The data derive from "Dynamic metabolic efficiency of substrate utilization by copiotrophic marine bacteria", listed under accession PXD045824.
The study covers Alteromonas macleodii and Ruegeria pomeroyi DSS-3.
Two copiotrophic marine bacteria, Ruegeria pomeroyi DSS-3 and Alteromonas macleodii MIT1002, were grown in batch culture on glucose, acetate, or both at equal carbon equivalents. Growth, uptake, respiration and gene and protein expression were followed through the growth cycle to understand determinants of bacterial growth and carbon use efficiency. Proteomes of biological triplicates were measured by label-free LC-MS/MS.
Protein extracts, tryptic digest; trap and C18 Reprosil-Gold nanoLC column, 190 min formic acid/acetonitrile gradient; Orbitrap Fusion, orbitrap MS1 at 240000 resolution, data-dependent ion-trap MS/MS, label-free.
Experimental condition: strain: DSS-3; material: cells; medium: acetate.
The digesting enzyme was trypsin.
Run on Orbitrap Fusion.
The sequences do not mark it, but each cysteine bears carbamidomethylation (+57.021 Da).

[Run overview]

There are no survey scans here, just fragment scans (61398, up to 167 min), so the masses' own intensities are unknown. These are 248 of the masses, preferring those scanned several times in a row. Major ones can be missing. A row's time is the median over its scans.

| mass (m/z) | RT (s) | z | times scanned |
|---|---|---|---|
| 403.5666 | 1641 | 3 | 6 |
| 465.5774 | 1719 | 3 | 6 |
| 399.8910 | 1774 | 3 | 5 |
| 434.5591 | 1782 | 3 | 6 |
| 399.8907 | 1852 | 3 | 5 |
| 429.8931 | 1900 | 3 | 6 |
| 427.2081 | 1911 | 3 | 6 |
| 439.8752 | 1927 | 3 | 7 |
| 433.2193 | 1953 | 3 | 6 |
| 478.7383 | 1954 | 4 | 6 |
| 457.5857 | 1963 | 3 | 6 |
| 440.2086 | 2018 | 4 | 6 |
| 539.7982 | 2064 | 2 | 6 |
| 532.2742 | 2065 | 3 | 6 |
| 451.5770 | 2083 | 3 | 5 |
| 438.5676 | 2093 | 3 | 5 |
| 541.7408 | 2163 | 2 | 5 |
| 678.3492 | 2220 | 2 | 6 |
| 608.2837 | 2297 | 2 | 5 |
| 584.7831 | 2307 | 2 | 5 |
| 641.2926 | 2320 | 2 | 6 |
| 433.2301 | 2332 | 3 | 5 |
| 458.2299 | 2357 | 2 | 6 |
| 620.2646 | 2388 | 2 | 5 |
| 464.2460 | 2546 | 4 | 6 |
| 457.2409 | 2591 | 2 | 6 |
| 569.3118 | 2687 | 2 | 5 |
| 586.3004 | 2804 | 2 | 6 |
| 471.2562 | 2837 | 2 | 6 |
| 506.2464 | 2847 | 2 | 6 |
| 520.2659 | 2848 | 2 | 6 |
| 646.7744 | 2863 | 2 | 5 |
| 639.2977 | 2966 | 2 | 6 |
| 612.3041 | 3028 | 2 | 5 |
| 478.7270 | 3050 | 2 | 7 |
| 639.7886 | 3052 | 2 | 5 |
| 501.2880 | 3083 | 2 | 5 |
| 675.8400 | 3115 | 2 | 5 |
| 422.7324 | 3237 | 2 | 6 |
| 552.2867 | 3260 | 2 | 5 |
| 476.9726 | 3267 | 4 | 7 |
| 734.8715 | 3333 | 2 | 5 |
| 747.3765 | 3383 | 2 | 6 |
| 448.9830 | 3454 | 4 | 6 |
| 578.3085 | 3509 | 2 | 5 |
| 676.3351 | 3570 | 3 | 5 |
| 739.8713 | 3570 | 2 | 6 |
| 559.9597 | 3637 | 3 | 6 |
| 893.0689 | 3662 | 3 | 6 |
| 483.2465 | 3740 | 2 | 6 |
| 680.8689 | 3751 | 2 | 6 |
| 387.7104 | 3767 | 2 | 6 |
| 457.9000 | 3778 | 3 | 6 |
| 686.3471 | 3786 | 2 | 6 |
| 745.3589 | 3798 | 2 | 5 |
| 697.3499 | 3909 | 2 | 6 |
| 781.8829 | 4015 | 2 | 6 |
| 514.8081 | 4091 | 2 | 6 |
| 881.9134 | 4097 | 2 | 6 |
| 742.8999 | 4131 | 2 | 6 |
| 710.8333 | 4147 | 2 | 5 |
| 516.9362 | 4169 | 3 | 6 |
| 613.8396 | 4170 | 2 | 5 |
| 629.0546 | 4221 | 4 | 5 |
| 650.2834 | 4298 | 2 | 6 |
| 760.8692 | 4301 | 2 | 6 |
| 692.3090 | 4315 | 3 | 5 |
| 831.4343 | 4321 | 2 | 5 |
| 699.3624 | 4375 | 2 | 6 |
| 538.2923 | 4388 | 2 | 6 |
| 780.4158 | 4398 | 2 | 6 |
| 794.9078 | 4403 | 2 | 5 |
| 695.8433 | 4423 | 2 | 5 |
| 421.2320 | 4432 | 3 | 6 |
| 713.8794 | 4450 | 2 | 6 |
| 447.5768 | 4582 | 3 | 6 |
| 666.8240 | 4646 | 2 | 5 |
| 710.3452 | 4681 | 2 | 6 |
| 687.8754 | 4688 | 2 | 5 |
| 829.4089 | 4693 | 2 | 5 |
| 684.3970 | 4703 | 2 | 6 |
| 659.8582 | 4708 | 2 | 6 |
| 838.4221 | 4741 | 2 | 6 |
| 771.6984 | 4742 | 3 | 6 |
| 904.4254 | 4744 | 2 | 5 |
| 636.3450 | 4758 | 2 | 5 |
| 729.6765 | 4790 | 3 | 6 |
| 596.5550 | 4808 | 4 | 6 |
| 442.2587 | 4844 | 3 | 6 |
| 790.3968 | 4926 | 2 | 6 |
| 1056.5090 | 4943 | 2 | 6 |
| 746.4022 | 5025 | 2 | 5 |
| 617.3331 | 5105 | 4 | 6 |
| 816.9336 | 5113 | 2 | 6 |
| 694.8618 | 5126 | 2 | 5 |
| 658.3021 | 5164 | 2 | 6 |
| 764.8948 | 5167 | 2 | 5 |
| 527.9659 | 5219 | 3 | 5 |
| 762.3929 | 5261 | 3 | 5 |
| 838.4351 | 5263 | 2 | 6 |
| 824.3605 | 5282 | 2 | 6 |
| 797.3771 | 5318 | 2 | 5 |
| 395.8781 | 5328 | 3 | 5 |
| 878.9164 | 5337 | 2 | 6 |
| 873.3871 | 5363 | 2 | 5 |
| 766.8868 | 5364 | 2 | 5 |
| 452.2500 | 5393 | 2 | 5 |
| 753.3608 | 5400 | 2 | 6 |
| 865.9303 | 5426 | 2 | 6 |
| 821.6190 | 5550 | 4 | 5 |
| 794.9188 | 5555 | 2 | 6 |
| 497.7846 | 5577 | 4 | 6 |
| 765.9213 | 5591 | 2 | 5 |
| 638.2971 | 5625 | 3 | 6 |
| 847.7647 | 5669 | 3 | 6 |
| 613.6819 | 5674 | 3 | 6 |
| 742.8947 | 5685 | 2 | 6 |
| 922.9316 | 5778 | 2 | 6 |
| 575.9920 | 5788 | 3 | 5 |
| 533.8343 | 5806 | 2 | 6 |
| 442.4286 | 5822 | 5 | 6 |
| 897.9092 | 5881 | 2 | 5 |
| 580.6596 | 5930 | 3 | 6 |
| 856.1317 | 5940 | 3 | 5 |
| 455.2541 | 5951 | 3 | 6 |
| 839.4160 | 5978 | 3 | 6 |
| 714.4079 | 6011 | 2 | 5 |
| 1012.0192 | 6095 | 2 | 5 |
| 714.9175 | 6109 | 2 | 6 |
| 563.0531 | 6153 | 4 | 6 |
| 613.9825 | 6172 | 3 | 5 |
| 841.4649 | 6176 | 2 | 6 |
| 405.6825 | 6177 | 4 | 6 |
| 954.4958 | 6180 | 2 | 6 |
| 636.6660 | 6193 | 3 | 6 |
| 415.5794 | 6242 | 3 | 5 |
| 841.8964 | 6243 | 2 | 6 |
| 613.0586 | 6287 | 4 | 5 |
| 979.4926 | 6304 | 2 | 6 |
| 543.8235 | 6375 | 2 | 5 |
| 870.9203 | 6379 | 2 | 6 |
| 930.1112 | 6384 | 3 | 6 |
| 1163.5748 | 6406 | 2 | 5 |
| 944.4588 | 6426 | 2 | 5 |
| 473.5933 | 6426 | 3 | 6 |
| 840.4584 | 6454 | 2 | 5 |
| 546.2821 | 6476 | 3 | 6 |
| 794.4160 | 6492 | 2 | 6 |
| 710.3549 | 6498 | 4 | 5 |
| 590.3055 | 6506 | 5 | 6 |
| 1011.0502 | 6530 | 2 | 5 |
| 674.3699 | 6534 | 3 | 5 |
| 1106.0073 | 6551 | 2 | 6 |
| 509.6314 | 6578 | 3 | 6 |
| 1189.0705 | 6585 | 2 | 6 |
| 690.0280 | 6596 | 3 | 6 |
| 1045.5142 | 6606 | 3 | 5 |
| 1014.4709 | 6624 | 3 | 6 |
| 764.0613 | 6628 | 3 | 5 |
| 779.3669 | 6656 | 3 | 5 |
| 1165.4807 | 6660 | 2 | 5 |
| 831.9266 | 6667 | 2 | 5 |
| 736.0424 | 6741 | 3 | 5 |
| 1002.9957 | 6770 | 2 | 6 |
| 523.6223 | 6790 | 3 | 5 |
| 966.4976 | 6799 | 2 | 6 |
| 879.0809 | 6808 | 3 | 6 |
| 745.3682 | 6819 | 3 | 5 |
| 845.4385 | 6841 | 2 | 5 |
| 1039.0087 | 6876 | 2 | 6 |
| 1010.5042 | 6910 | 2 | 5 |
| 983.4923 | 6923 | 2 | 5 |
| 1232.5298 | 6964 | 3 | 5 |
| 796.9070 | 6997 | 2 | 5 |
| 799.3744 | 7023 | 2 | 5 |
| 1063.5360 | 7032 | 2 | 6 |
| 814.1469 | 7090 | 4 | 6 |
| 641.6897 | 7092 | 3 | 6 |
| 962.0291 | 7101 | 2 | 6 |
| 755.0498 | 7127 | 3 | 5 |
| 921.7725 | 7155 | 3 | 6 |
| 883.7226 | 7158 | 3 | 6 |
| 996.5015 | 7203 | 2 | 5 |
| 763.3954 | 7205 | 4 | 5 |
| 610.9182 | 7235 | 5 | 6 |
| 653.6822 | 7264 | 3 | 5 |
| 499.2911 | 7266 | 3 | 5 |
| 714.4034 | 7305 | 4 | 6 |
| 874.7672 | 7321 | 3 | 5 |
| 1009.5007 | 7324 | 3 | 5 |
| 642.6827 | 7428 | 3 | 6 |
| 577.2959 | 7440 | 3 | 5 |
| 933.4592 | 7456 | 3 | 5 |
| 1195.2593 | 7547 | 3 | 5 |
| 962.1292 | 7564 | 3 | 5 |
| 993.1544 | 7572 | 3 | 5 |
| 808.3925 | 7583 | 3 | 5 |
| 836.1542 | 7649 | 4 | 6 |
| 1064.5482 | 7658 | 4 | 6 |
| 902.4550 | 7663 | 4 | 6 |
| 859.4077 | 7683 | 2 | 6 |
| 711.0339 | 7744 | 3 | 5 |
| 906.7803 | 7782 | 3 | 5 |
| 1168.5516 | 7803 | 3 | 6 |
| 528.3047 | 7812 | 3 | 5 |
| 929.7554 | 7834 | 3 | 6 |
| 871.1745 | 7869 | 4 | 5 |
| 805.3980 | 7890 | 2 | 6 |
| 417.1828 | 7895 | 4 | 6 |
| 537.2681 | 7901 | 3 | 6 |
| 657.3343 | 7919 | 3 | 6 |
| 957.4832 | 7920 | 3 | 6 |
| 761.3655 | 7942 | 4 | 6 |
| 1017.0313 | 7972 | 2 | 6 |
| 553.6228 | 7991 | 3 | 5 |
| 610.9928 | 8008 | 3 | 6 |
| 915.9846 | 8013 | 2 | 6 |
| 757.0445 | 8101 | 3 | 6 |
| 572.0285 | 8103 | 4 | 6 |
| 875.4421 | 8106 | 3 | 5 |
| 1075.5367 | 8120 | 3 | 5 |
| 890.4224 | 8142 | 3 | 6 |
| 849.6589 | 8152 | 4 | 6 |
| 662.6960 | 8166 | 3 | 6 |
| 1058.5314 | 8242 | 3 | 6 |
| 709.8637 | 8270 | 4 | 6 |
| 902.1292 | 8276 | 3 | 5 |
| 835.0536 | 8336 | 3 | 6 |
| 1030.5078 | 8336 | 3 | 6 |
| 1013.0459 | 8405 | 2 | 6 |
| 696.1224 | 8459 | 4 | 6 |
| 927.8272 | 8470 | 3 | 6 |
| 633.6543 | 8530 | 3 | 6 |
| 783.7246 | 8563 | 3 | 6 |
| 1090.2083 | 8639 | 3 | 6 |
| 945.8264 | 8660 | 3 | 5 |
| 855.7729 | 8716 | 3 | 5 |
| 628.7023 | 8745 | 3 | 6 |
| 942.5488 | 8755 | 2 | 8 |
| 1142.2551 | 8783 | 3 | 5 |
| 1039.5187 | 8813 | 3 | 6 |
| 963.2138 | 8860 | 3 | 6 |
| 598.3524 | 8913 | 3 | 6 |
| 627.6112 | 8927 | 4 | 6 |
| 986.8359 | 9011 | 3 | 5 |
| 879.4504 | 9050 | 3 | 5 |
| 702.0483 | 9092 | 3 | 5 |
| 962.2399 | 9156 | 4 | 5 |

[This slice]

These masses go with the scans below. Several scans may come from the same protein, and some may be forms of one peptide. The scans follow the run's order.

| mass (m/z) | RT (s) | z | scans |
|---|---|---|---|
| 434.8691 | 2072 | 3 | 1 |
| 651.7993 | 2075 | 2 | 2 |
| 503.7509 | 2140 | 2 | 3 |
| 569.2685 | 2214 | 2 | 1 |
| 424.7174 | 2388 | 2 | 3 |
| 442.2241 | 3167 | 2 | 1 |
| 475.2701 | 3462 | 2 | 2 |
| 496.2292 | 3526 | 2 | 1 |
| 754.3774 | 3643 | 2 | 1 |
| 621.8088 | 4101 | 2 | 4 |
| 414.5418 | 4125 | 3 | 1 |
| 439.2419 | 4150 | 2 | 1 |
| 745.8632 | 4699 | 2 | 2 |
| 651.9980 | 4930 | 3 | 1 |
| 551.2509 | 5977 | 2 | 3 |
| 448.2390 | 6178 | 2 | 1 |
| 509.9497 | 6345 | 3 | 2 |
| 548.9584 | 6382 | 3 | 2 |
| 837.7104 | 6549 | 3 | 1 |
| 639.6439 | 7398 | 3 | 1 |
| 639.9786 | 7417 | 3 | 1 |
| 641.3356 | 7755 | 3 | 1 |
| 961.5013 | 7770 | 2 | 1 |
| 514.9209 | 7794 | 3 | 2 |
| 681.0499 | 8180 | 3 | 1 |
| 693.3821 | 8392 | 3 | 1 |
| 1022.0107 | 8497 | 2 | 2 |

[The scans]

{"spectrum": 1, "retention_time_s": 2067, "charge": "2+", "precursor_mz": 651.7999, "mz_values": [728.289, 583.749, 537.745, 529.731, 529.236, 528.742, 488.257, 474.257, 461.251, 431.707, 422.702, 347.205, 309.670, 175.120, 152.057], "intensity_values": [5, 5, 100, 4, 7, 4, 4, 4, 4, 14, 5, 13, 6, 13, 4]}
Interpreted peaks: 175.120 [y(1)], 347.205 [y(3)], 309.670 [y(5) 2+], 431.707 [y(7) 2+], 537.745 [y(9) 2+], 422.702 [y(7)-H2O 2+], 528.742 [y(9)-H2O 2+], 529.236 [y(9)-NH3 2+], 728.289 [int(PDEDRD)]
Sequence: LDPDEDRDATR
P(correct): 98%

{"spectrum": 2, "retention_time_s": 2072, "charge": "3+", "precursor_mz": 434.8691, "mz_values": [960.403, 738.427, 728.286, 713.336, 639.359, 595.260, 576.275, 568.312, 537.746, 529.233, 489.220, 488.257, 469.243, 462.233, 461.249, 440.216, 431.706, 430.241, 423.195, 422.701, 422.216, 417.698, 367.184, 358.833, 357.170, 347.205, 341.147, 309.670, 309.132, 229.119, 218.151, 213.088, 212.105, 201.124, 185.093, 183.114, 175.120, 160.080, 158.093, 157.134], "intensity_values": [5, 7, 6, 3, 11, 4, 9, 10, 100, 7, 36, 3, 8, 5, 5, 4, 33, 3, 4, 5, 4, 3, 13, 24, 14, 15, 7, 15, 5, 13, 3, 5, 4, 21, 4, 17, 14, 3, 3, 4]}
The same neutral mass as scan 1, at another charge and at about the same time. Shared peaks include scan 1's y(1), y(3), y(5) 2+, y(7) 2+ and y(9) 2+.
Interpreted peaks: 175.120 [y(1)], 347.205 [y(3)], 462.233 [y(4)], 309.670 [y(5) 2+], 367.184 [y(6) 2+], 431.706 [y(7) 2+], 489.220 [y(8) 2+], 537.746 [y(9) 2+], 358.833 [y(9) 3+], 595.260 [y(10) 2+], 229.119 [b(2)], 158.093 [y(1)-NH3], 422.701 [y(7)-H2O 2+], 960.403 [y(8)-NH3], 529.233 [y(9)-NH3 2+], 201.124 [a(2)], 185.093 [int(DP-CO)], 213.088 [int(DP)], 728.286 [int(PDEDRD)]
Sequence: LDPDEDRDATR
P(correct): 99%

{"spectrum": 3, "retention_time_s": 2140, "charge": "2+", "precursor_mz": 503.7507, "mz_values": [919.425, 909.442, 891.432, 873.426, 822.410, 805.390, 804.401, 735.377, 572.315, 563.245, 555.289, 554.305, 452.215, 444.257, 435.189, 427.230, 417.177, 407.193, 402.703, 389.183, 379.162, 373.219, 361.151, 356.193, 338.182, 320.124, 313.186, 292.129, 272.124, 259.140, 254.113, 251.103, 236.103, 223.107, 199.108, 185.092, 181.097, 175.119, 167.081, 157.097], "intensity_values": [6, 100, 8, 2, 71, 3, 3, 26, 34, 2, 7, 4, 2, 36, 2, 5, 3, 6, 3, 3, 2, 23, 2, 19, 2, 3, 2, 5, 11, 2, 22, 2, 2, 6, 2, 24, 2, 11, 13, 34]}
Interpreted peaks: nothing assigned
Sequence: no peptide assigned

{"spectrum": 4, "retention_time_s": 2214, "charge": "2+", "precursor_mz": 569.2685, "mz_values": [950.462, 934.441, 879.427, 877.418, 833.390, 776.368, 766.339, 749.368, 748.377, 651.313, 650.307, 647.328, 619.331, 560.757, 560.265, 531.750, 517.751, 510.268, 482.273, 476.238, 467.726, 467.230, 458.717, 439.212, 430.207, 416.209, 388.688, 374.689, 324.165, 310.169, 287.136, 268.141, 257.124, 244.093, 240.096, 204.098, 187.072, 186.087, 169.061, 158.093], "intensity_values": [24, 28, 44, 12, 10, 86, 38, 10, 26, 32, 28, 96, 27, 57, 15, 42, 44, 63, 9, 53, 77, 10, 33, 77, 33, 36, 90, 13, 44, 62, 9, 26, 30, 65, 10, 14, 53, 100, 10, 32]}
Interpreted peaks: 204.098 [y(2)], 268.141 [b(2)], 510.268 [b(4)], 647.328 [b(5)], 324.165 [b(5) 2+], 776.368 [b(6)], 388.688 [b(6) 2+], 877.418 [b(7)], 439.212 [b(7) 2+], 934.441 [b(8)], 467.726 [b(8) 2+], 531.750 [b(9) 2+], 186.087 [y(2)-H2O], 187.072 [y(2)-NH3], 244.093 [y(3)-NH3], 430.207 [b(7)-H2O 2+], 458.717 [b(8)-H2O 2+], 482.273 [a(4)], 619.331 [a(5)], 748.377 [a(6)], 560.265 [precursor-H2O 2+], 560.757 [precursor-NH3 2+], 287.136 [int(TGQ)]
Sequence: [Gln->pyro-Glu]-QRLEHETGQG
P(correct): 99%

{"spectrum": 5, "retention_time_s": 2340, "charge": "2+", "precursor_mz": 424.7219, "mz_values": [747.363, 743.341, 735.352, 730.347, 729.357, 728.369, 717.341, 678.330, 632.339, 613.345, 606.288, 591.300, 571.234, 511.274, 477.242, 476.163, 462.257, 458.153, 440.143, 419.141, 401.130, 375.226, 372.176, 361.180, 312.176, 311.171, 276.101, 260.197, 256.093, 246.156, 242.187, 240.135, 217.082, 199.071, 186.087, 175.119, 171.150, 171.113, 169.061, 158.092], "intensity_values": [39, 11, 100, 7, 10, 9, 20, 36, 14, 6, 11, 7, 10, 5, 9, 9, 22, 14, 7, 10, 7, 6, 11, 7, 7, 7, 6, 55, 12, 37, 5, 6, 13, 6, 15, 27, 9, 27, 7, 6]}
Interpreted peaks: 260.197 [y(2)], 375.226 [y(3)], 462.257 [y(4)], 591.300 [y(5)], 678.330 [y(6)], 735.352 [y(7)], 171.113 [b(2)], 242.187 [y(2)-H2O], 717.341 [y(7)-H2O], 240.135 [b(3)-H2O], 571.234 [b(6)-H2O], 199.071 [int(SE-H2O)], 217.082 [int(SE)], 419.141 [int(SESD)]
Sequence: LGSESDLK
P(correct): 99%

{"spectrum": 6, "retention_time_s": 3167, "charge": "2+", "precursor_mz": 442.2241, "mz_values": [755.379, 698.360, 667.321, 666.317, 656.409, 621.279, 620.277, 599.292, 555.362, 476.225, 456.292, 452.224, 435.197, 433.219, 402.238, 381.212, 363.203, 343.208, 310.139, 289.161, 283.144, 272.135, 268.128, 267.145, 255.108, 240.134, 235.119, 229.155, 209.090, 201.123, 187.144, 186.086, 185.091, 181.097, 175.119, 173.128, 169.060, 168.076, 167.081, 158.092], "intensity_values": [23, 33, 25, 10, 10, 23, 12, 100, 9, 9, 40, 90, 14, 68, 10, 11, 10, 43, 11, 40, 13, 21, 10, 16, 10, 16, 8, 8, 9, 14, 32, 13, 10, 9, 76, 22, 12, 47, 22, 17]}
Interpreted peaks: 175.119 [y(1)], 289.161 [y(2)], 452.224 [y(3)], 599.292 [y(4)], 698.360 [y(5)], 755.379 [y(6)], 186.086 [b(2)], 272.135 [y(2)-NH3], 435.197 [y(3)-NH3], 168.076 [b(2)-H2O], 169.060 [b(2)-NH3], 267.145 [b(3)-H2O], 268.128 [b(3)-NH3], 158.092 [a(2)], 433.219 [precursor-H2O 2+]
Sequence: QGVFYNR
P(correct): 99%

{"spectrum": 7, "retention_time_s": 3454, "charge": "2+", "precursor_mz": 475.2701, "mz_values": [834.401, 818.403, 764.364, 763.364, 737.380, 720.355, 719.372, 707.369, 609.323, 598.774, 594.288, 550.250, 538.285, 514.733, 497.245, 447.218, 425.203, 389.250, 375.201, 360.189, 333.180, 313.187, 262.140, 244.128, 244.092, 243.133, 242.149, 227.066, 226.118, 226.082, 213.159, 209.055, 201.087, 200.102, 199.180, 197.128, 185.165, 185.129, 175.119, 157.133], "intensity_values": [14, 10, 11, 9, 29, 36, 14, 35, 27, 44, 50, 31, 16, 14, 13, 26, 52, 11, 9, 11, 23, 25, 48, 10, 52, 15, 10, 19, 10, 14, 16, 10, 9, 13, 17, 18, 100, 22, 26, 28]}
Interpreted peaks: 262.140 [y(2)], 425.203 [y(3)], 538.285 [y(4)], 609.323 [y(5)], 737.380 [y(6)], 213.159 [b(2)], 244.128 [y(2)-H2O], 719.372 [y(6)-H2O], 720.355 [y(6)-NH3], 360.189 [y(6)-H2O 2+], 185.165 [a(2)], 313.187 [int(IQA)]
Sequence: VIQAIYDK
P(correct): 99%

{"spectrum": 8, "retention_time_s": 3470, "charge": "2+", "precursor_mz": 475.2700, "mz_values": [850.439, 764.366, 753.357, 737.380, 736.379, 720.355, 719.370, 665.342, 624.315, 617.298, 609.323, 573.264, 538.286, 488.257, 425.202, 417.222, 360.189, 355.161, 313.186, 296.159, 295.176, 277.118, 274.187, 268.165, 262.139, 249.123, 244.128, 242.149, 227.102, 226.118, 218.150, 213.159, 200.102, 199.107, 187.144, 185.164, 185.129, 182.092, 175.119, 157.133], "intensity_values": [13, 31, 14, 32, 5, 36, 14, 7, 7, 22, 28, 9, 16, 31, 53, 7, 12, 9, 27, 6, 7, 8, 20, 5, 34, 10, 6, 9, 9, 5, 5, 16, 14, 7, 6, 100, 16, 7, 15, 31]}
Same precursor as scan 7 and at about the same time. The peaks in common include that scan's b(2), y(2), y(3), y(4), y(5) and y(6).
Interpreted peaks: 262.139 [y(2)], 425.202 [y(3)], 538.286 [y(4)], 609.323 [y(5)], 737.380 [y(6)], 213.159 [b(2)], 244.128 [y(2)-H2O], 296.159 [y(5)-H2O 2+], 719.370 [y(6)-H2O], 720.355 [y(6)-NH3], 360.189 [y(6)-H2O 2+], 417.222 [y(7)-NH3 2+], 185.164 [a(2)], 157.133 [int(AI-CO)], 185.129 [int(AI)], 200.102 [int(QA)], 242.149 [int(IQ)], 313.186 [int(IQA)]
Sequence: VIQAIYDK
P(correct): 99%

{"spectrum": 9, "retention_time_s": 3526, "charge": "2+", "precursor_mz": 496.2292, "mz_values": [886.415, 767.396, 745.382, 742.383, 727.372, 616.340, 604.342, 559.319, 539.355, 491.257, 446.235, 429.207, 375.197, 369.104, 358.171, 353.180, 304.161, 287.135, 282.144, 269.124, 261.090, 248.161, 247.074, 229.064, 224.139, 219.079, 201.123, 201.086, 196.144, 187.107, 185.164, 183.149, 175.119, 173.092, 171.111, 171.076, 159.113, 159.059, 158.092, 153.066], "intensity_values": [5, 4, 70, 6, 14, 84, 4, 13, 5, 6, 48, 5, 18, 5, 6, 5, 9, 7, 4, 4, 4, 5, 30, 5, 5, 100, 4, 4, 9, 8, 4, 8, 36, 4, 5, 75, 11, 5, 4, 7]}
Interpreted peaks: 175.119 [y(1)], 304.161 [y(2)], 375.197 [y(3)], 446.235 [y(4)], 559.319 [y(5)], 616.340 [y(6)], 745.382 [y(7)], 247.074 [b(2)], 158.092 [y(1)-NH3], 287.135 [y(2)-NH3], 358.171 [y(3)-NH3], 429.207 [y(4)-NH3], 727.372 [y(7)-H2O], 229.064 [b(2)-H2O], 219.079 [a(2)], 171.111 [int(GL)], 173.092 [int(AE-CO)], 201.086 [int(AE)], 261.090 [int(ME)]
Sequence: DMEGLAAER
P(correct): 99%

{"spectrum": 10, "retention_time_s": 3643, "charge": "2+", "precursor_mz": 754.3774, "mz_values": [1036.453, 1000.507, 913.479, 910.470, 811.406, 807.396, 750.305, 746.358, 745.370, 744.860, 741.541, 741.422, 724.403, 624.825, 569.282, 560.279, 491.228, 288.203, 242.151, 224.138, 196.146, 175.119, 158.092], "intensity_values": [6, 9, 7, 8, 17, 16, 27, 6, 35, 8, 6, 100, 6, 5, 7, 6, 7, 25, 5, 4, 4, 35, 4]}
Interpreted peaks: 175.119 [y(1)], 288.203 [y(2)], 741.422 [y(7)], 913.479 [y(9)], 1000.507 [y(10)], 569.282 [y(11) 2+], 242.151 [b(2)], 158.092 [y(1)-NH3], 724.403 [y(7)-NH3], 560.279 [y(11)-H2O 2+], 224.138 [b(2)-H2O], 491.228 [b(4)-NH3], 750.305 [b(7)-NH3], 745.370 [precursor-H2O 2+]
Sequence: QLEHSGDPGGIEIR
P(correct): 99%

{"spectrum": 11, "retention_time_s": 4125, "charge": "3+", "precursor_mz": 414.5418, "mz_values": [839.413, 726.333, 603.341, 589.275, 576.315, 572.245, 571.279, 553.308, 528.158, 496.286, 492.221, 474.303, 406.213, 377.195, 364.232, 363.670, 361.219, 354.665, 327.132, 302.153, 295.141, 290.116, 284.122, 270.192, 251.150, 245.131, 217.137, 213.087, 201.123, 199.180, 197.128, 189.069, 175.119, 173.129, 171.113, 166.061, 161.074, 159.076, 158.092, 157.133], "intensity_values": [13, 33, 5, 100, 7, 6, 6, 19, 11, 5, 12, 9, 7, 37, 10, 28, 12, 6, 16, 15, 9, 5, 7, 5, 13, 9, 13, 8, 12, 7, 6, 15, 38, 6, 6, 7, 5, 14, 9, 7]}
Interpreted peaks: 175.119 [y(1)], 377.195 [y(3)], 492.221 [y(4)], 589.275 [y(5)], 295.141 [y(5) 2+], 726.333 [y(6)], 363.670 [y(6) 2+], 839.413 [y(7)], 159.076 [b(2)], 290.116 [b(3)], 158.092 [y(1)-NH3], 572.245 [y(5)-NH3], 354.665 [y(6)-H2O 2+], 161.074 [int(GM-CO)], 189.069 [int(GM)], 213.087 [int(PD)], 217.137 [int(ML-CO)], 245.131 [int(ML)], 251.150 [int(IH)], 284.122 [int(PDA)], 302.153 [int(GML)], 364.232 [int(LIH)]
Sequence: TGMLIHPDAMR
P(correct): 99%
Probable second peptide in the scan: RIPEGLAVMQK, charge 3, m/z 414.57; its peaks: 270.192 [b(2)], 406.213 [y(3)], 496.286 [b(4)], 553.308 [b(5)], 576.315 [y(5)]

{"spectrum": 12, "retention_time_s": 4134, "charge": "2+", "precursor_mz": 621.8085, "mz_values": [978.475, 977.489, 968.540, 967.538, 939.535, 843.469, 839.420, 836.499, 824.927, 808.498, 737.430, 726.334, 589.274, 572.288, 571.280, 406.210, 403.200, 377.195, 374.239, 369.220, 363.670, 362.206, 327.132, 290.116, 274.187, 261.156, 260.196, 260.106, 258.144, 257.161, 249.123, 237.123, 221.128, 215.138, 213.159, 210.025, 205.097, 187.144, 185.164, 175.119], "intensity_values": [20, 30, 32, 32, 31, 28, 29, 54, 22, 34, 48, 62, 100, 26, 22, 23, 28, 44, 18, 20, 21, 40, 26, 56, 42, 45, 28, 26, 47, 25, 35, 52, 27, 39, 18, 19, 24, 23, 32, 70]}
Interpreted peaks: 175.119 [y(1)], 377.195 [y(3)], 589.274 [y(5)], 726.334 [y(6)], 363.670 [y(6) 2+], 839.420 [y(7)], 290.116 [b(3)], 403.200 [b(4)]
Sequence: TGMLIHPDAMR via the M+1 peak
P(correct): 99%

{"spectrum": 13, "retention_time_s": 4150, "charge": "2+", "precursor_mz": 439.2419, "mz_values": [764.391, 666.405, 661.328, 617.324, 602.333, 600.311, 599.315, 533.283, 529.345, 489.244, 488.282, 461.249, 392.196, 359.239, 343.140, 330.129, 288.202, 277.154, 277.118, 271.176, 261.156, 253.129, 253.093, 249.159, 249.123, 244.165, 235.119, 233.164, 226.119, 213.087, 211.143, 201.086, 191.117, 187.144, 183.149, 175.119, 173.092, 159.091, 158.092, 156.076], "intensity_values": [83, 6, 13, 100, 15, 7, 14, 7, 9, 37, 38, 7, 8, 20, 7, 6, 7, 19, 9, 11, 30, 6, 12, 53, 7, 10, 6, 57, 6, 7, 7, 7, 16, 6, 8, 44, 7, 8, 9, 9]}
Interpreted peaks: 175.119 [y(1)], 288.202 [y(2)], 359.239 [y(3)], 488.282 [y(4)], 617.324 [y(5)], 764.391 [y(6)], 261.156 [b(2)], 158.092 [y(1)-NH3], 271.176 [y(2)-NH3], 599.315 [y(5)-H2O], 233.164 [a(2)], 173.092 [int(EA-CO)], 201.086 [int(EA)], 249.123 [int(FE-CO)], 277.118 [int(FE)], 330.129 [int(EEA)]
Sequence: IFEEALR
P(correct): 99%

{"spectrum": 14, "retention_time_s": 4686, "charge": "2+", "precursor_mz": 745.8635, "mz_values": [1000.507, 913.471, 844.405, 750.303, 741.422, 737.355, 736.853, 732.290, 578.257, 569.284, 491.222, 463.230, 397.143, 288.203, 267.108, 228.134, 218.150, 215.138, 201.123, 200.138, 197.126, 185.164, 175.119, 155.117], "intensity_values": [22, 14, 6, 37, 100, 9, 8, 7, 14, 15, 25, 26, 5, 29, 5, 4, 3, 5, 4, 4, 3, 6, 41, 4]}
Relative to scan 10, this peptide measures about 17.03 Da lighter. Shared peaks include that scan's y(1), y(2), y(7), y(9), y(10) and y(11) 2+.
Interpreted peaks: 175.119 [y(1)], 288.203 [y(2)], 741.422 [y(7)], 913.471 [y(9)], 1000.507 [y(10)], 569.284 [y(11) 2+], 491.222 [b(4)], 578.257 [b(5)], 750.303 [b(7)], 732.290 [b(7)-H2O], 197.126 [a(2)], 463.230 [a(4)], 736.853 [precursor-H2O 2+], 737.355 [precursor-NH3 2+], 228.134 [int(GGI)], 267.108 [int(EH)], 397.143 [int(HSGD)]
Sequence: [Gln->pyro-Glu]-QLEHSGDPGGIEIR
P(correct): 90%

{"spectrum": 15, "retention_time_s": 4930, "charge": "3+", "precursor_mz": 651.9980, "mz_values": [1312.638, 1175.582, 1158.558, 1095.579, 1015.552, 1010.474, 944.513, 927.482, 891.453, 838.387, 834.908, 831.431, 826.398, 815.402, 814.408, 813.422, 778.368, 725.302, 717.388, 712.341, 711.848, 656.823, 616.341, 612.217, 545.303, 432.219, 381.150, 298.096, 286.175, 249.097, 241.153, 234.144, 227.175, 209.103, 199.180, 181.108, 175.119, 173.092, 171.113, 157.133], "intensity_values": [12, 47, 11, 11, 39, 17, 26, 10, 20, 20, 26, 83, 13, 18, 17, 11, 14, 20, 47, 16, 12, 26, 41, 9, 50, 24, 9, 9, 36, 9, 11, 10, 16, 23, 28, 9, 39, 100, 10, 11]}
Interpreted peaks: 175.119 [y(1)], 432.219 [y(3)], 545.303 [y(4)], 616.341 [y(5)], 717.388 [y(6)], 831.431 [y(7)], 944.513 [y(8)], 1015.552 [y(9)], 1175.582 [y(10)], 1312.638 [y(11)], 656.823 [y(11) 2+], 778.368 [y(13) 2+], 834.908 [y(14) 2+], 891.453 [y(15) 2+], 173.092 [b(2)], 286.175 [b(3)], 1010.474 [b(9)], 813.422 [y(7)-H2O], 814.408 [y(7)-NH3], 927.482 [y(8)-NH3], 1158.558 [y(10)-NH3], 711.848 [y(12)-H2O 2+], 712.341 [y(12)-NH3 2+], 826.398 [y(14)-NH3 2+], 199.180 [int(IL-CO)], 227.175 [int(IL)], 298.096 [int(HC)], 381.150 [int(DQH)]
Sequence: TAILDQHCAINTALQER
P(correct): 99%

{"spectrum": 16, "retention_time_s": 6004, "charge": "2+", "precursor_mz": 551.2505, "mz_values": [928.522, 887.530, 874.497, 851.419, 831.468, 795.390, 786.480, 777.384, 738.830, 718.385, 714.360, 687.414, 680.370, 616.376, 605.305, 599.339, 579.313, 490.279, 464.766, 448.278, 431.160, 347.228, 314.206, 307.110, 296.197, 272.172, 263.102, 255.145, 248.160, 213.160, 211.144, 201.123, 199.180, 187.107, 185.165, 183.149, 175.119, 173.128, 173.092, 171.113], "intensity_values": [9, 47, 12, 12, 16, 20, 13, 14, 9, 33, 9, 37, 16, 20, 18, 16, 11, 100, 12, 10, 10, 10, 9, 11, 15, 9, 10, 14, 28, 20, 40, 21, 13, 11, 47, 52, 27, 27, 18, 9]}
Interpreted peaks: nothing assigned
Sequence: none found
Seems to contain ions of: TAPLIDPFAR, charge 2, m/z 550.81; its peaks: 173.092 [b(2)], 175.119 [y(1)], 490.279 [y(4)], 605.305 [y(5)], 718.385 [y(6)], 831.468 [y(7)], 928.522 [y(8)]

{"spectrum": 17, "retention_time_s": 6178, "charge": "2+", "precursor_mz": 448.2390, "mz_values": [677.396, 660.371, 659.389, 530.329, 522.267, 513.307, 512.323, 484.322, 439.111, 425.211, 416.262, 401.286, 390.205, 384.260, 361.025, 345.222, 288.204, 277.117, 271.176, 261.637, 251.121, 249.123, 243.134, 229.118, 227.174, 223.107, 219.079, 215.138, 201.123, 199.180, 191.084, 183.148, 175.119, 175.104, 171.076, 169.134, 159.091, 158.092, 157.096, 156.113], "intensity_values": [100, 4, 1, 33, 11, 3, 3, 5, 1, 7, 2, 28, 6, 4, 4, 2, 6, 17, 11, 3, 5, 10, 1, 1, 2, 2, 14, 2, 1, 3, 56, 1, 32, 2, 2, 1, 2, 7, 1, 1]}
Interpreted peaks: 175.119 [y(1)], 288.204 [y(2)], 401.286 [y(3)], 530.329 [y(4)], 677.396 [y(5)], 219.079 [b(2)], 158.092 [y(1)-NH3], 271.176 [y(2)-NH3], 384.260 [y(3)-NH3], 512.323 [y(4)-H2O], 513.307 [y(4)-NH3], 659.389 [y(5)-H2O], 660.371 [y(5)-NH3], 191.084 [a(2)], 199.180 [int(LL-CO)], 215.138 [int(EL-CO)], 227.174 [int(LL)], 243.134 [int(EL)], 249.123 [int(FE-CO)], 277.117 [int(FE)], 390.205 [int(FEL)]
Sequence: SMFELLR
P(correct): 99%

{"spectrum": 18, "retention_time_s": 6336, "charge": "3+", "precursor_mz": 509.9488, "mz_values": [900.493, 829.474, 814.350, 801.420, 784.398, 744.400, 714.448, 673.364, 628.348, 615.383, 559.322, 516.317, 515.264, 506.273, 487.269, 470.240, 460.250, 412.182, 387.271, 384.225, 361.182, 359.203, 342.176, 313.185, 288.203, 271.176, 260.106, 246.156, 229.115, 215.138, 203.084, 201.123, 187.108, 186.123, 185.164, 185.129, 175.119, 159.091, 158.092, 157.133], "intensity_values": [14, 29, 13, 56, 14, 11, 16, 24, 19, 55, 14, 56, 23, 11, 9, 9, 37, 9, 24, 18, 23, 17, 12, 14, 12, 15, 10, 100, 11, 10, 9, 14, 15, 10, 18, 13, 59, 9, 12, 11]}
Interpreted peaks: 175.119 [y(1)], 246.156 [y(2)], 361.182 [y(3)], 460.250 [y(4)], 559.322 [y(5)], 673.364 [y(6)], 744.400 [y(7)], 801.420 [y(8)], 900.493 [y(9)], 203.084 [b(2)], 260.106 [b(3)], 515.264 [b(6)], 628.348 [b(7)], 158.092 [y(1)-NH3], 784.398 [y(8)-NH3], 487.269 [a(6)], 157.133 [int(AL-CO)], 185.129 [int(AL)], 313.185 [int(NVV)], 342.176 [int(VGAN)], 384.225 [int(ANVV)]
Sequence: MAGALALVGANVVDAR
P(correct): 99%
Probable second peptide in the scan: LEDGNGLDVVEVLR, charge 3, m/z 509.93; its peaks: 288.203 [y(2)], 387.271 [y(3)], 516.317 [y(4)], 615.383 [y(5)], 714.448 [y(6)], 829.474 [y(7)]

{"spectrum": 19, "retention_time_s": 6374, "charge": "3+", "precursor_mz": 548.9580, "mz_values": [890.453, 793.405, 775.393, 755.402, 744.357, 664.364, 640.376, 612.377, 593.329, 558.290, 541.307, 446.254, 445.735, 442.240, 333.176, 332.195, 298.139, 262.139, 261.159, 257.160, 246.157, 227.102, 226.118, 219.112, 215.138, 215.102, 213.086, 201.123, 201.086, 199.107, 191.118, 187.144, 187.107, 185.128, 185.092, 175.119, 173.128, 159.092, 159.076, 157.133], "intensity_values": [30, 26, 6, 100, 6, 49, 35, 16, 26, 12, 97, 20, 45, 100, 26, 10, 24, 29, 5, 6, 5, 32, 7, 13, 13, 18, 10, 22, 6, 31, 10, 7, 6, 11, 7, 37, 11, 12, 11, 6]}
Interpreted peaks: 262.139 [y(2)], 333.176 [y(3)], 593.329 [y(5)], 664.364 [y(6)], 793.405 [y(7)], 890.453 [y(8)], 445.735 [y(8) 2+], 442.240 [b(4)], 541.307 [b(5)], 640.376 [b(6)], 755.402 [b(7)], 775.393 [y(7)-H2O], 612.377 [a(6)], 157.133 [int(LA-CO)], 185.092 [int(DP-CO)], 185.128 [int(LA)], 187.107 [int(DV-CO)], 191.118 [int(AF-CO)], 199.107 [int(PE-CO)], 201.086 [int(EA)], 213.086 [int(DP)], 215.102 [int(DV)], 219.112 [int(AF)], 227.102 [int(PE)], 261.159 [int(FL)], 298.139 [int(PEA)], 332.195 [int(AFL)], 558.290 [int(PEAFL)]
Sequence: GRLDVVDPEAFLADK
P(correct): 99%

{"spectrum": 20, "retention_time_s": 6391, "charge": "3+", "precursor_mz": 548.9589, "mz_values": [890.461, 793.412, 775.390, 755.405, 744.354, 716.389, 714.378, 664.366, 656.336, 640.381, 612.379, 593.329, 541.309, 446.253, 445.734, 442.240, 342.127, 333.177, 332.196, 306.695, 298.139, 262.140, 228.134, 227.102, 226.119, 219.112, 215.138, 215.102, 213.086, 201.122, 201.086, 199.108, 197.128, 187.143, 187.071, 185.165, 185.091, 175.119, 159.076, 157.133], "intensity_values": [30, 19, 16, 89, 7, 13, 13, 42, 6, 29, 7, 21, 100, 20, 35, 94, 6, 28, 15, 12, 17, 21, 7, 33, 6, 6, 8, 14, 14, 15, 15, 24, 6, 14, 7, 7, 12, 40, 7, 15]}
Same precursor as scan 19 and at about the same time. Recurring here: scan 19's b(7), y(2), y(3), y(5), y(6), y(7), y(8) and y(8) 2+.
Interpreted peaks: 262.140 [y(2)], 333.177 [y(3)], 593.329 [y(5)], 664.366 [y(6)], 793.412 [y(7)], 890.461 [y(8)], 445.734 [y(8) 2+], 442.240 [b(4)], 541.309 [b(5)], 640.381 [b(6)], 755.405 [b(7)], 612.379 [a(6)], 159.076 [int(AD-CO)], 185.091 [int(DP-CO)], 187.071 [int(AD)], 199.108 [int(PE-CO)], 201.086 [int(EA)], 213.086 [int(DP)], 215.102 [int(DV)], 219.112 [int(AF)], 227.102 [int(PE)], 298.139 [int(PEA)], 332.196 [int(AFL)], 342.127 [int(DPE)]
Sequence: GRLDVVDPEAFLADK
P(correct): 99%

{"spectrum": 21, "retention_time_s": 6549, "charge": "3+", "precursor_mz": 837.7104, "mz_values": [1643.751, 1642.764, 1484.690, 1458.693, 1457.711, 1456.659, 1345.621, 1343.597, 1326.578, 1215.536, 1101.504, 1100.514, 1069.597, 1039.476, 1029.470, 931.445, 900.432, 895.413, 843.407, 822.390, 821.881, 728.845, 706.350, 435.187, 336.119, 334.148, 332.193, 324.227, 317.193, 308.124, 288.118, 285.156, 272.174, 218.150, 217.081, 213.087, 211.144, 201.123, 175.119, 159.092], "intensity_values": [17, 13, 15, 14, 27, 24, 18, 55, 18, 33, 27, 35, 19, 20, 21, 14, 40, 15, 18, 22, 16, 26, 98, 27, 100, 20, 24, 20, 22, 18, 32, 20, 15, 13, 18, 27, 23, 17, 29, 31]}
Interpreted peaks: 175.119 [y(1)], 317.193 [y(3)], 706.350 [y(6)], 843.407 [y(7)], 900.432 [y(8)], 1029.470 [y(9)], 1100.514 [y(10)], 1215.536 [y(11)], 1343.597 [y(12)], 728.845 [y(13) 2+], 1642.764 [y(14)], 821.881 [y(14) 2+], 895.413 [y(15) 2+], 336.119 [b(3)], 435.187 [b(4)], 1326.578 [y(12)-NH3], 308.124 [a(3)], 201.123 [int(VT)], 217.081 [int(TD)], 288.118 [int(TDA)], 159.092 [imm(W)]
Sequence: DGYVTDAFWIQDAEGHPYEAAR
P(correct): 99%

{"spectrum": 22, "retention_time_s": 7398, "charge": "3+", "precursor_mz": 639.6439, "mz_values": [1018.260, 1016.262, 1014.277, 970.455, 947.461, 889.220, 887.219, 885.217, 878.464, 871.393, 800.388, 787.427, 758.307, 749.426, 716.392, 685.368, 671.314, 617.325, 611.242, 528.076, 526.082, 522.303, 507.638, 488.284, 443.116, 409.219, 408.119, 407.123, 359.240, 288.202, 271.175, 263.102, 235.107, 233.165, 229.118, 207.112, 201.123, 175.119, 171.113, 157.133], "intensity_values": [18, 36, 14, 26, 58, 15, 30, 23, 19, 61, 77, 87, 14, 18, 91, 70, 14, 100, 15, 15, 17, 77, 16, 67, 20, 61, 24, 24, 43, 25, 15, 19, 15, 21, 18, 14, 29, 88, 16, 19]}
Interpreted peaks: 175.119 [y(1)], 409.219 [y(3)], 522.303 [y(4)], 685.368 [y(5)], 800.388 [y(6)], 947.461 [y(7)], 671.314 [b(6)], 871.393 [b(8)], 970.455 [b(9)], 233.165 [a(2)]
Sequence: LFGTHDEAVFDYLSFR
P(correct): 99%

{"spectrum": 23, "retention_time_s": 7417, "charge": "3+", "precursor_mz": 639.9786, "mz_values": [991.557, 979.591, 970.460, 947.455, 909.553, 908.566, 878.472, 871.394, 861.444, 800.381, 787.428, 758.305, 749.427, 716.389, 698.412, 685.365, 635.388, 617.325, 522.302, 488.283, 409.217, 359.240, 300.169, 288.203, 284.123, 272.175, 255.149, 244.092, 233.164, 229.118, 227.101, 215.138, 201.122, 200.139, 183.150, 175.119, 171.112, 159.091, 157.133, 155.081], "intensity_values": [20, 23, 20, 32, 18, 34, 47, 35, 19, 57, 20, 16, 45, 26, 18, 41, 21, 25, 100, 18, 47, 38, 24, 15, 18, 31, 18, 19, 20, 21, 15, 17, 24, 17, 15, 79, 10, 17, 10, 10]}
Interpreted peaks: 175.119 [y(1)], 409.217 [y(3)], 522.302 [y(4)], 685.365 [y(5)], 947.455 [y(7)], 871.394 [b(8)], 970.460 [b(9)], 300.169 [b(3)-H2O], 233.164 [a(2)], 171.112 [int(AV)], 201.122 [int(LS)]
Sequence: LFGTHDEAVFDYLSFR via the M+1 peak
P(correct): 90%

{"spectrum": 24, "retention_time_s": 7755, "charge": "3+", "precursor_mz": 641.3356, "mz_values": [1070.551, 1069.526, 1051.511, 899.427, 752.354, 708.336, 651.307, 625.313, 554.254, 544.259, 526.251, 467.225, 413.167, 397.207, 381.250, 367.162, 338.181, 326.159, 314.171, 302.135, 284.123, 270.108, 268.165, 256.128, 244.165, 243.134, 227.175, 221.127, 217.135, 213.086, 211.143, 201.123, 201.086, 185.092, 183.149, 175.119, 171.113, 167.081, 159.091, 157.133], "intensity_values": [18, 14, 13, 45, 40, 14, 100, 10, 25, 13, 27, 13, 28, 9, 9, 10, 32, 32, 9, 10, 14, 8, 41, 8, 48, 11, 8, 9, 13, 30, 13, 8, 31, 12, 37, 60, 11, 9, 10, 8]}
Interpreted peaks: 175.119 [y(1)], 338.181 [y(2)], 467.225 [y(3)], 554.254 [y(4)], 651.307 [y(5)], 326.159 [y(5) 2+], 752.354 [y(6)], 899.427 [y(7)], 1069.526 [y(9)], 302.135 [b(3)], 544.259 [b(5)], 1051.511 [y(9)-H2O], 213.086 [b(2)-H2O], 284.123 [b(3)-H2O], 413.167 [b(4)-H2O], 526.251 [b(5)-H2O], 625.313 [b(6)-H2O], 167.081 [int(PS-H2O)], 171.113 [int(LG)], 183.149 [int(PL-CO)], 185.092 [int(PS)], 201.086 [int(AE)], 211.143 [int(PL)], 243.134 [int(EL)], 268.165 [int(PLG)], 314.171 [int(AEL)], 381.250 [int(PLGL)]
Sequence: ETAELVPLGLFTPSEYR
P(correct): 99%

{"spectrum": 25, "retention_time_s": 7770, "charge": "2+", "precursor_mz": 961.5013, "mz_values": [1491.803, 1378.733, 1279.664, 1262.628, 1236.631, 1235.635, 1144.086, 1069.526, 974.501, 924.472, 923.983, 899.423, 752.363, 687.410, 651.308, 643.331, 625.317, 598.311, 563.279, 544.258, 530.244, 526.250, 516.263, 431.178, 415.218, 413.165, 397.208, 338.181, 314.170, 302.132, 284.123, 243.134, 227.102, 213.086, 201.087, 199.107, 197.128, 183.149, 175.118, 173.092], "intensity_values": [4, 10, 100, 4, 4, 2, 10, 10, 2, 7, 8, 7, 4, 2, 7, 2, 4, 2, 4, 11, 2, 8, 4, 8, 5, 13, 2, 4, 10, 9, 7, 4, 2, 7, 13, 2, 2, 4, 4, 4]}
Same neutral mass as scan 24, in a different charge state and at about the same time. The peaks in common include scan 24's b(3), b(5), y(1), y(2), y(5), y(6), y(7) and y(9).
Interpreted peaks: 175.118 [y(1)], 338.181 [y(2)], 651.308 [y(5)], 752.363 [y(6)], 899.423 [y(7)], 1069.526 [y(9)], 1279.664 [y(11)], 1378.733 [y(12)], 1491.803 [y(13)], 302.132 [b(3)], 431.178 [b(4)], 544.258 [b(5)], 643.331 [b(6)], 1262.628 [y(11)-NH3], 213.086 [b(2)-H2O], 284.123 [b(3)-H2O], 413.165 [b(4)-H2O], 526.250 [b(5)-H2O], 625.317 [b(6)-H2O], 516.263 [a(5)], 173.092 [int(TA)], 197.128 [int(VP)], 199.107 [int(TP)], 201.087 [int(AE)], 243.134 [int(EL)], 314.170 [int(AEL)], 415.218 [int(TAEL)]
Sequence: ETAELVPLGLFTPSEYR
P(correct): 99%

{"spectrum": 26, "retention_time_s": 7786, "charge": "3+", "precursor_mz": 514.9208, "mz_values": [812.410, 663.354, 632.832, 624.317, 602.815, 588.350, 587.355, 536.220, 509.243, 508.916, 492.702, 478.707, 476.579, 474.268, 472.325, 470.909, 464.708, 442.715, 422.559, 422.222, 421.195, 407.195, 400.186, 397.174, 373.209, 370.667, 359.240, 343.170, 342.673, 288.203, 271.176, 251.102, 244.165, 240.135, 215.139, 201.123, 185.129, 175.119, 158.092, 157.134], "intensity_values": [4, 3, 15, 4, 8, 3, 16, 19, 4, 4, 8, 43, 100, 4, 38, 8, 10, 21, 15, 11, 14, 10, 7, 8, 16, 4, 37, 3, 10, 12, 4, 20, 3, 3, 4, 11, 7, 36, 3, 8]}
Interpreted peaks: 175.119 [y(1)], 288.203 [y(2)], 359.240 [y(3)], 158.092 [y(1)-NH3], 271.176 [y(2)-NH3], 508.916 [precursor-H2O 3+], 509.243 [precursor-NH3 3+]
Sequence: INEAANEAADNAALR
P(correct): 60%

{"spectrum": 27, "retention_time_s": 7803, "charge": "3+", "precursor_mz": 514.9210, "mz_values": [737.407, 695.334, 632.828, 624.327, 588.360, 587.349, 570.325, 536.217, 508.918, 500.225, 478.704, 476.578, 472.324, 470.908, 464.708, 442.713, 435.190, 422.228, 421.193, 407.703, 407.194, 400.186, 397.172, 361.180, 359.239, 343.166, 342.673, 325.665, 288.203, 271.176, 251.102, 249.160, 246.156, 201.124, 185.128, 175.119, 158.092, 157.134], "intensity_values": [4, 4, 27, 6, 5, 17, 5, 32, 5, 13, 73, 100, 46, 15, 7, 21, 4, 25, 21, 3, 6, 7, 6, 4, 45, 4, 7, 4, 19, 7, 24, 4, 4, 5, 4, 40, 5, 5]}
Interpreted peaks: 175.119 [y(1)], 288.203 [y(2)], 359.239 [y(3)], 158.092 [y(1)-NH3], 271.176 [y(2)-NH3], 508.918 [precursor-H2O 3+]
Sequence: INEAANEAADNAALR
P(correct): 60%

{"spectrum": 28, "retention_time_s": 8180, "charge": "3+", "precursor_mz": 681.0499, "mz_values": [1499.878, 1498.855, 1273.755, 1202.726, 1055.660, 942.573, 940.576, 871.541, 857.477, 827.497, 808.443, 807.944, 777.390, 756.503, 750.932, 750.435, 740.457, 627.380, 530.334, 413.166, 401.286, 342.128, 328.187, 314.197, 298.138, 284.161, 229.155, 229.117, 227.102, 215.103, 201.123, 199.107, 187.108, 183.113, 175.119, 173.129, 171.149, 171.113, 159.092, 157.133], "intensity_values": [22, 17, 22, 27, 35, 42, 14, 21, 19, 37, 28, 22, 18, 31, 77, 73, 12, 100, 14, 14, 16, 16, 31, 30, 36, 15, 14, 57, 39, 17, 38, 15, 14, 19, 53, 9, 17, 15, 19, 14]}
Interpreted peaks: 175.119 [y(1)], 401.286 [y(3)], 756.503 [y(6)], 871.541 [y(7)], 942.573 [y(8)], 1055.660 [y(9)], 1202.726 [y(10)], 1273.755 [y(11)], 1499.878 [y(13)], 750.435 [y(13) 2+], 807.944 [y(14) 2+], 857.477 [y(15) 2+], 229.117 [b(2)], 328.187 [b(3)], 201.123 [a(2)], 187.108 [int(DV-CO)], 199.107 [int(PE-CO)], 215.103 [int(DV)], 227.102 [int(PE)], 298.138 [int(PEA)], 342.128 [int(DPE)], 413.166 [int(DPEA)], 750.932 [y(13) 2+ 13C], 808.443 [y(14) 2+ 13C]
Sequence: LDVVDPEAFLADKLNLLR
P(correct): 99%

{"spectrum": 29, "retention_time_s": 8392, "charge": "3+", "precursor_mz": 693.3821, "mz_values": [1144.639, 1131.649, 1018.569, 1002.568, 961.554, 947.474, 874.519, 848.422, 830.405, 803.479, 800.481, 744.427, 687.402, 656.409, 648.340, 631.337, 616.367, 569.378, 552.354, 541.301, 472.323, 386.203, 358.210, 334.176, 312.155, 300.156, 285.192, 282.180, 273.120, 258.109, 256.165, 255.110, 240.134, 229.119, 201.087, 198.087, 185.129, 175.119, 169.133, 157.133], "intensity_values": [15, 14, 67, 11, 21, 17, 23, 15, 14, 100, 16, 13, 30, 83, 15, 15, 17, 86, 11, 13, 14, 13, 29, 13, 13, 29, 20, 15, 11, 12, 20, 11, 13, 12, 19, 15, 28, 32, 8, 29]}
Interpreted peaks: 175.119 [y(1)], 472.323 [y(4)], 569.378 [y(5)], 285.192 [y(5) 2+], 656.409 [y(6)], 803.479 [y(7)], 874.519 [y(8)], 961.554 [y(9)], 1018.569 [y(10)], 1131.649 [y(11)], 273.120 [b(4)], 386.203 [b(5)], 648.340 [b(7)], 848.422 [b(9)], 947.474 [b(10)], 552.354 [y(5)-NH3], 198.087 [b(3)-H2O], 255.110 [b(4)-H2O], 830.405 [b(9)-H2O], 358.210 [a(5)], 157.133 [int(AL-CO)], 185.129 [int(AL)], 201.087 [int(AE)], 229.119 [int(EV)], 282.180 [int(PAL)], 300.156 [int(VAE)], 334.176 [int(GIY)]
Sequence: AGSGIYVAEVLGSAFSPALIR
P(correct): 99%

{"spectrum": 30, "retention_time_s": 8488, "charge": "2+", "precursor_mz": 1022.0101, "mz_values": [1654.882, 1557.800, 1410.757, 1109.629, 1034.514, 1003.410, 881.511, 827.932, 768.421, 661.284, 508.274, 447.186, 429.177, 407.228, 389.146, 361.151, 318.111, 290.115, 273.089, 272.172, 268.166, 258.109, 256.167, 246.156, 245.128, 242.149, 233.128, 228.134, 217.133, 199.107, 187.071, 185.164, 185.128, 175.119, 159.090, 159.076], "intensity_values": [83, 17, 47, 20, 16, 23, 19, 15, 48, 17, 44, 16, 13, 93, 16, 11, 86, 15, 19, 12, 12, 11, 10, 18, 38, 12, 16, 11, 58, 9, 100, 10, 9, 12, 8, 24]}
Interpreted peaks: 407.228 [y(3)], 508.274 [y(4)], 768.421 [y(6)], 881.511 [y(7)], 1109.629 [y(9)], 1410.757 [y(12)], 1557.800 [y(13)], 1654.882 [y(14)], 827.932 [y(14) 2+], 187.071 [b(2)], 318.111 [b(3)], 389.146 [b(4)], 159.076 [a(2)], 290.115 [a(3)], 361.151 [a(4)], 199.107 [int(TP)], 217.133 [int(PF-CO)], 245.128 [int(PF)], 429.177 [int(EMAP)], 447.186 [int(PFSD)], 661.284 [int(PFSDVD)]
Sequence: GEMAPFSDVDLLFLTPYK
P(correct): 99%

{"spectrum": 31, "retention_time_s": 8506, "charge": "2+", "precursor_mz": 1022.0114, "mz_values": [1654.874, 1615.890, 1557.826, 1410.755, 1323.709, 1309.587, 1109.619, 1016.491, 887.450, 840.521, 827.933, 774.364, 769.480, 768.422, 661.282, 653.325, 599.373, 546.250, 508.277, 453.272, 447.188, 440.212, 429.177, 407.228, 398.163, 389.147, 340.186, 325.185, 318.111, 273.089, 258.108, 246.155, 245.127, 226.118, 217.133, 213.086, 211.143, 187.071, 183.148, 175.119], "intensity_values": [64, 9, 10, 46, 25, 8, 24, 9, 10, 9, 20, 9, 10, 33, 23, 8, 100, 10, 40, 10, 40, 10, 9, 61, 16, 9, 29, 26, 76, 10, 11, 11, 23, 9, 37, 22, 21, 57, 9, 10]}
The same precursor as scan 30 and at about the same time. Recurring here: scan 30's y(3), y(4), y(6), y(9), y(12), y(13), y(14) and y(14) 2+.
Interpreted peaks: 407.228 [y(3)], 508.277 [y(4)], 768.422 [y(6)], 1109.619 [y(9)], 1323.709 [y(11)], 1410.755 [y(12)], 1557.826 [y(13)], 1654.874 [y(14)], 827.933 [y(14) 2+], 187.071 [b(2)], 318.111 [b(3)], 389.147 [b(4)], 217.133 [int(PF-CO)], 245.127 [int(PF)], 429.177 [int(EMAP)], 447.188 [int(PFSD)], 661.282 [int(PFSDVD)]
Sequence: GEMAPFSDVDLLFLTPYK
P(correct): 99%

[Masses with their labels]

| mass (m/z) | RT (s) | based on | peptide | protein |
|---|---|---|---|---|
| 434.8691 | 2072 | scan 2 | LDPDEDRDATR | glnD |
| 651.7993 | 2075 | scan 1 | LDPDEDRDATR | glnD |
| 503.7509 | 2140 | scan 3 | unassigned | - |
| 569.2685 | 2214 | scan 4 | [Gln->pyro-Glu]-QRLEHETGQG | pdhR |
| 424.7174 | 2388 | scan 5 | LGSESDLK | pdhR |
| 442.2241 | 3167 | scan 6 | QGVFYNR | pdhR |
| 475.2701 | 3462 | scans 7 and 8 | VIQAIYDK | pdhR |
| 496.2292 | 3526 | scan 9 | DMEGLAAER | pdhR |
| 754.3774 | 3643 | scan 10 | QLEHSGDPGGIEIR | glnD |
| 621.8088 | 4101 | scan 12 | TGMLIHPDAMR via the M+1 peak | glnD |
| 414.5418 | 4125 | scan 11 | TGMLIHPDAMR | glnD |
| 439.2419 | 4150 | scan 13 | IFEEALR | glnD |
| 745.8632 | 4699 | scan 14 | [Gln->pyro-Glu]-QLEHSGDPGGIEIR | glnD |
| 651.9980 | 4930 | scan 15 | TAILDQHCAINTALQER | pdhR |
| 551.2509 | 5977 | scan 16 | unassigned | - |
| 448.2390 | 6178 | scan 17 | SMFELLR | pdhR |
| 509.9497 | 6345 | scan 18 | MAGALALVGANVVDAR | glnD |
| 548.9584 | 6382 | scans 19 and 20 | GRLDVVDPEAFLADK | glnD |
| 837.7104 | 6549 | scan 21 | DGYVTDAFWIQDAEGHPYEAAR | glnD |
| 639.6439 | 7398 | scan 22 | LFGTHDEAVFDYLSFR | pdhR |
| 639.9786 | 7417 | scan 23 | LFGTHDEAVFDYLSFR via the M+1 peak | pdhR |
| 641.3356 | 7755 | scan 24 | ETAELVPLGLFTPSEYR | glnD |
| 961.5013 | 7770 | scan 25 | ETAELVPLGLFTPSEYR | glnD |
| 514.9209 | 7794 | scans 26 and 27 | INEAANEAADNAALR (uncertain) | a variant or close relative of glnD, if the peptide is right |
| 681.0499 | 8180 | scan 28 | LDVVDPEAFLADKLNLLR | glnD |
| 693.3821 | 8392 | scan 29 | AGSGIYVAEVLGSAFSPALIR | pdhR |
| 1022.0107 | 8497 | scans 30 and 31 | GEMAPFSDVDLLFLTPYK | glnD |

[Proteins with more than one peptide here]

- Scans 1, 2, 10, 11, 12, 13, 14, 18, 19, 20, 21, 24, 25, 28, 30 and 31: 10 peptides of Bifunctional uridylyltransferase/uridylyl-removing enzyme (glnD, Q5LWE5). These scans cover residues 103-120, 249-265, 370-407, 695-719, 734-749 and 755-776 of its 908 residues. Scans 26 and 27 may belong here too.
- Scans 4, 5, 6, 7, 8, 9, 15, 17, 22, 23 and 29: 9 peptides of Pyruvate dehydrogenase complex repressor (pdhR, Q5LNH4). These scans cover residues 68-104, 106-114, 118-133, 172-185, 196-212 and 247-256 of its 256 residues.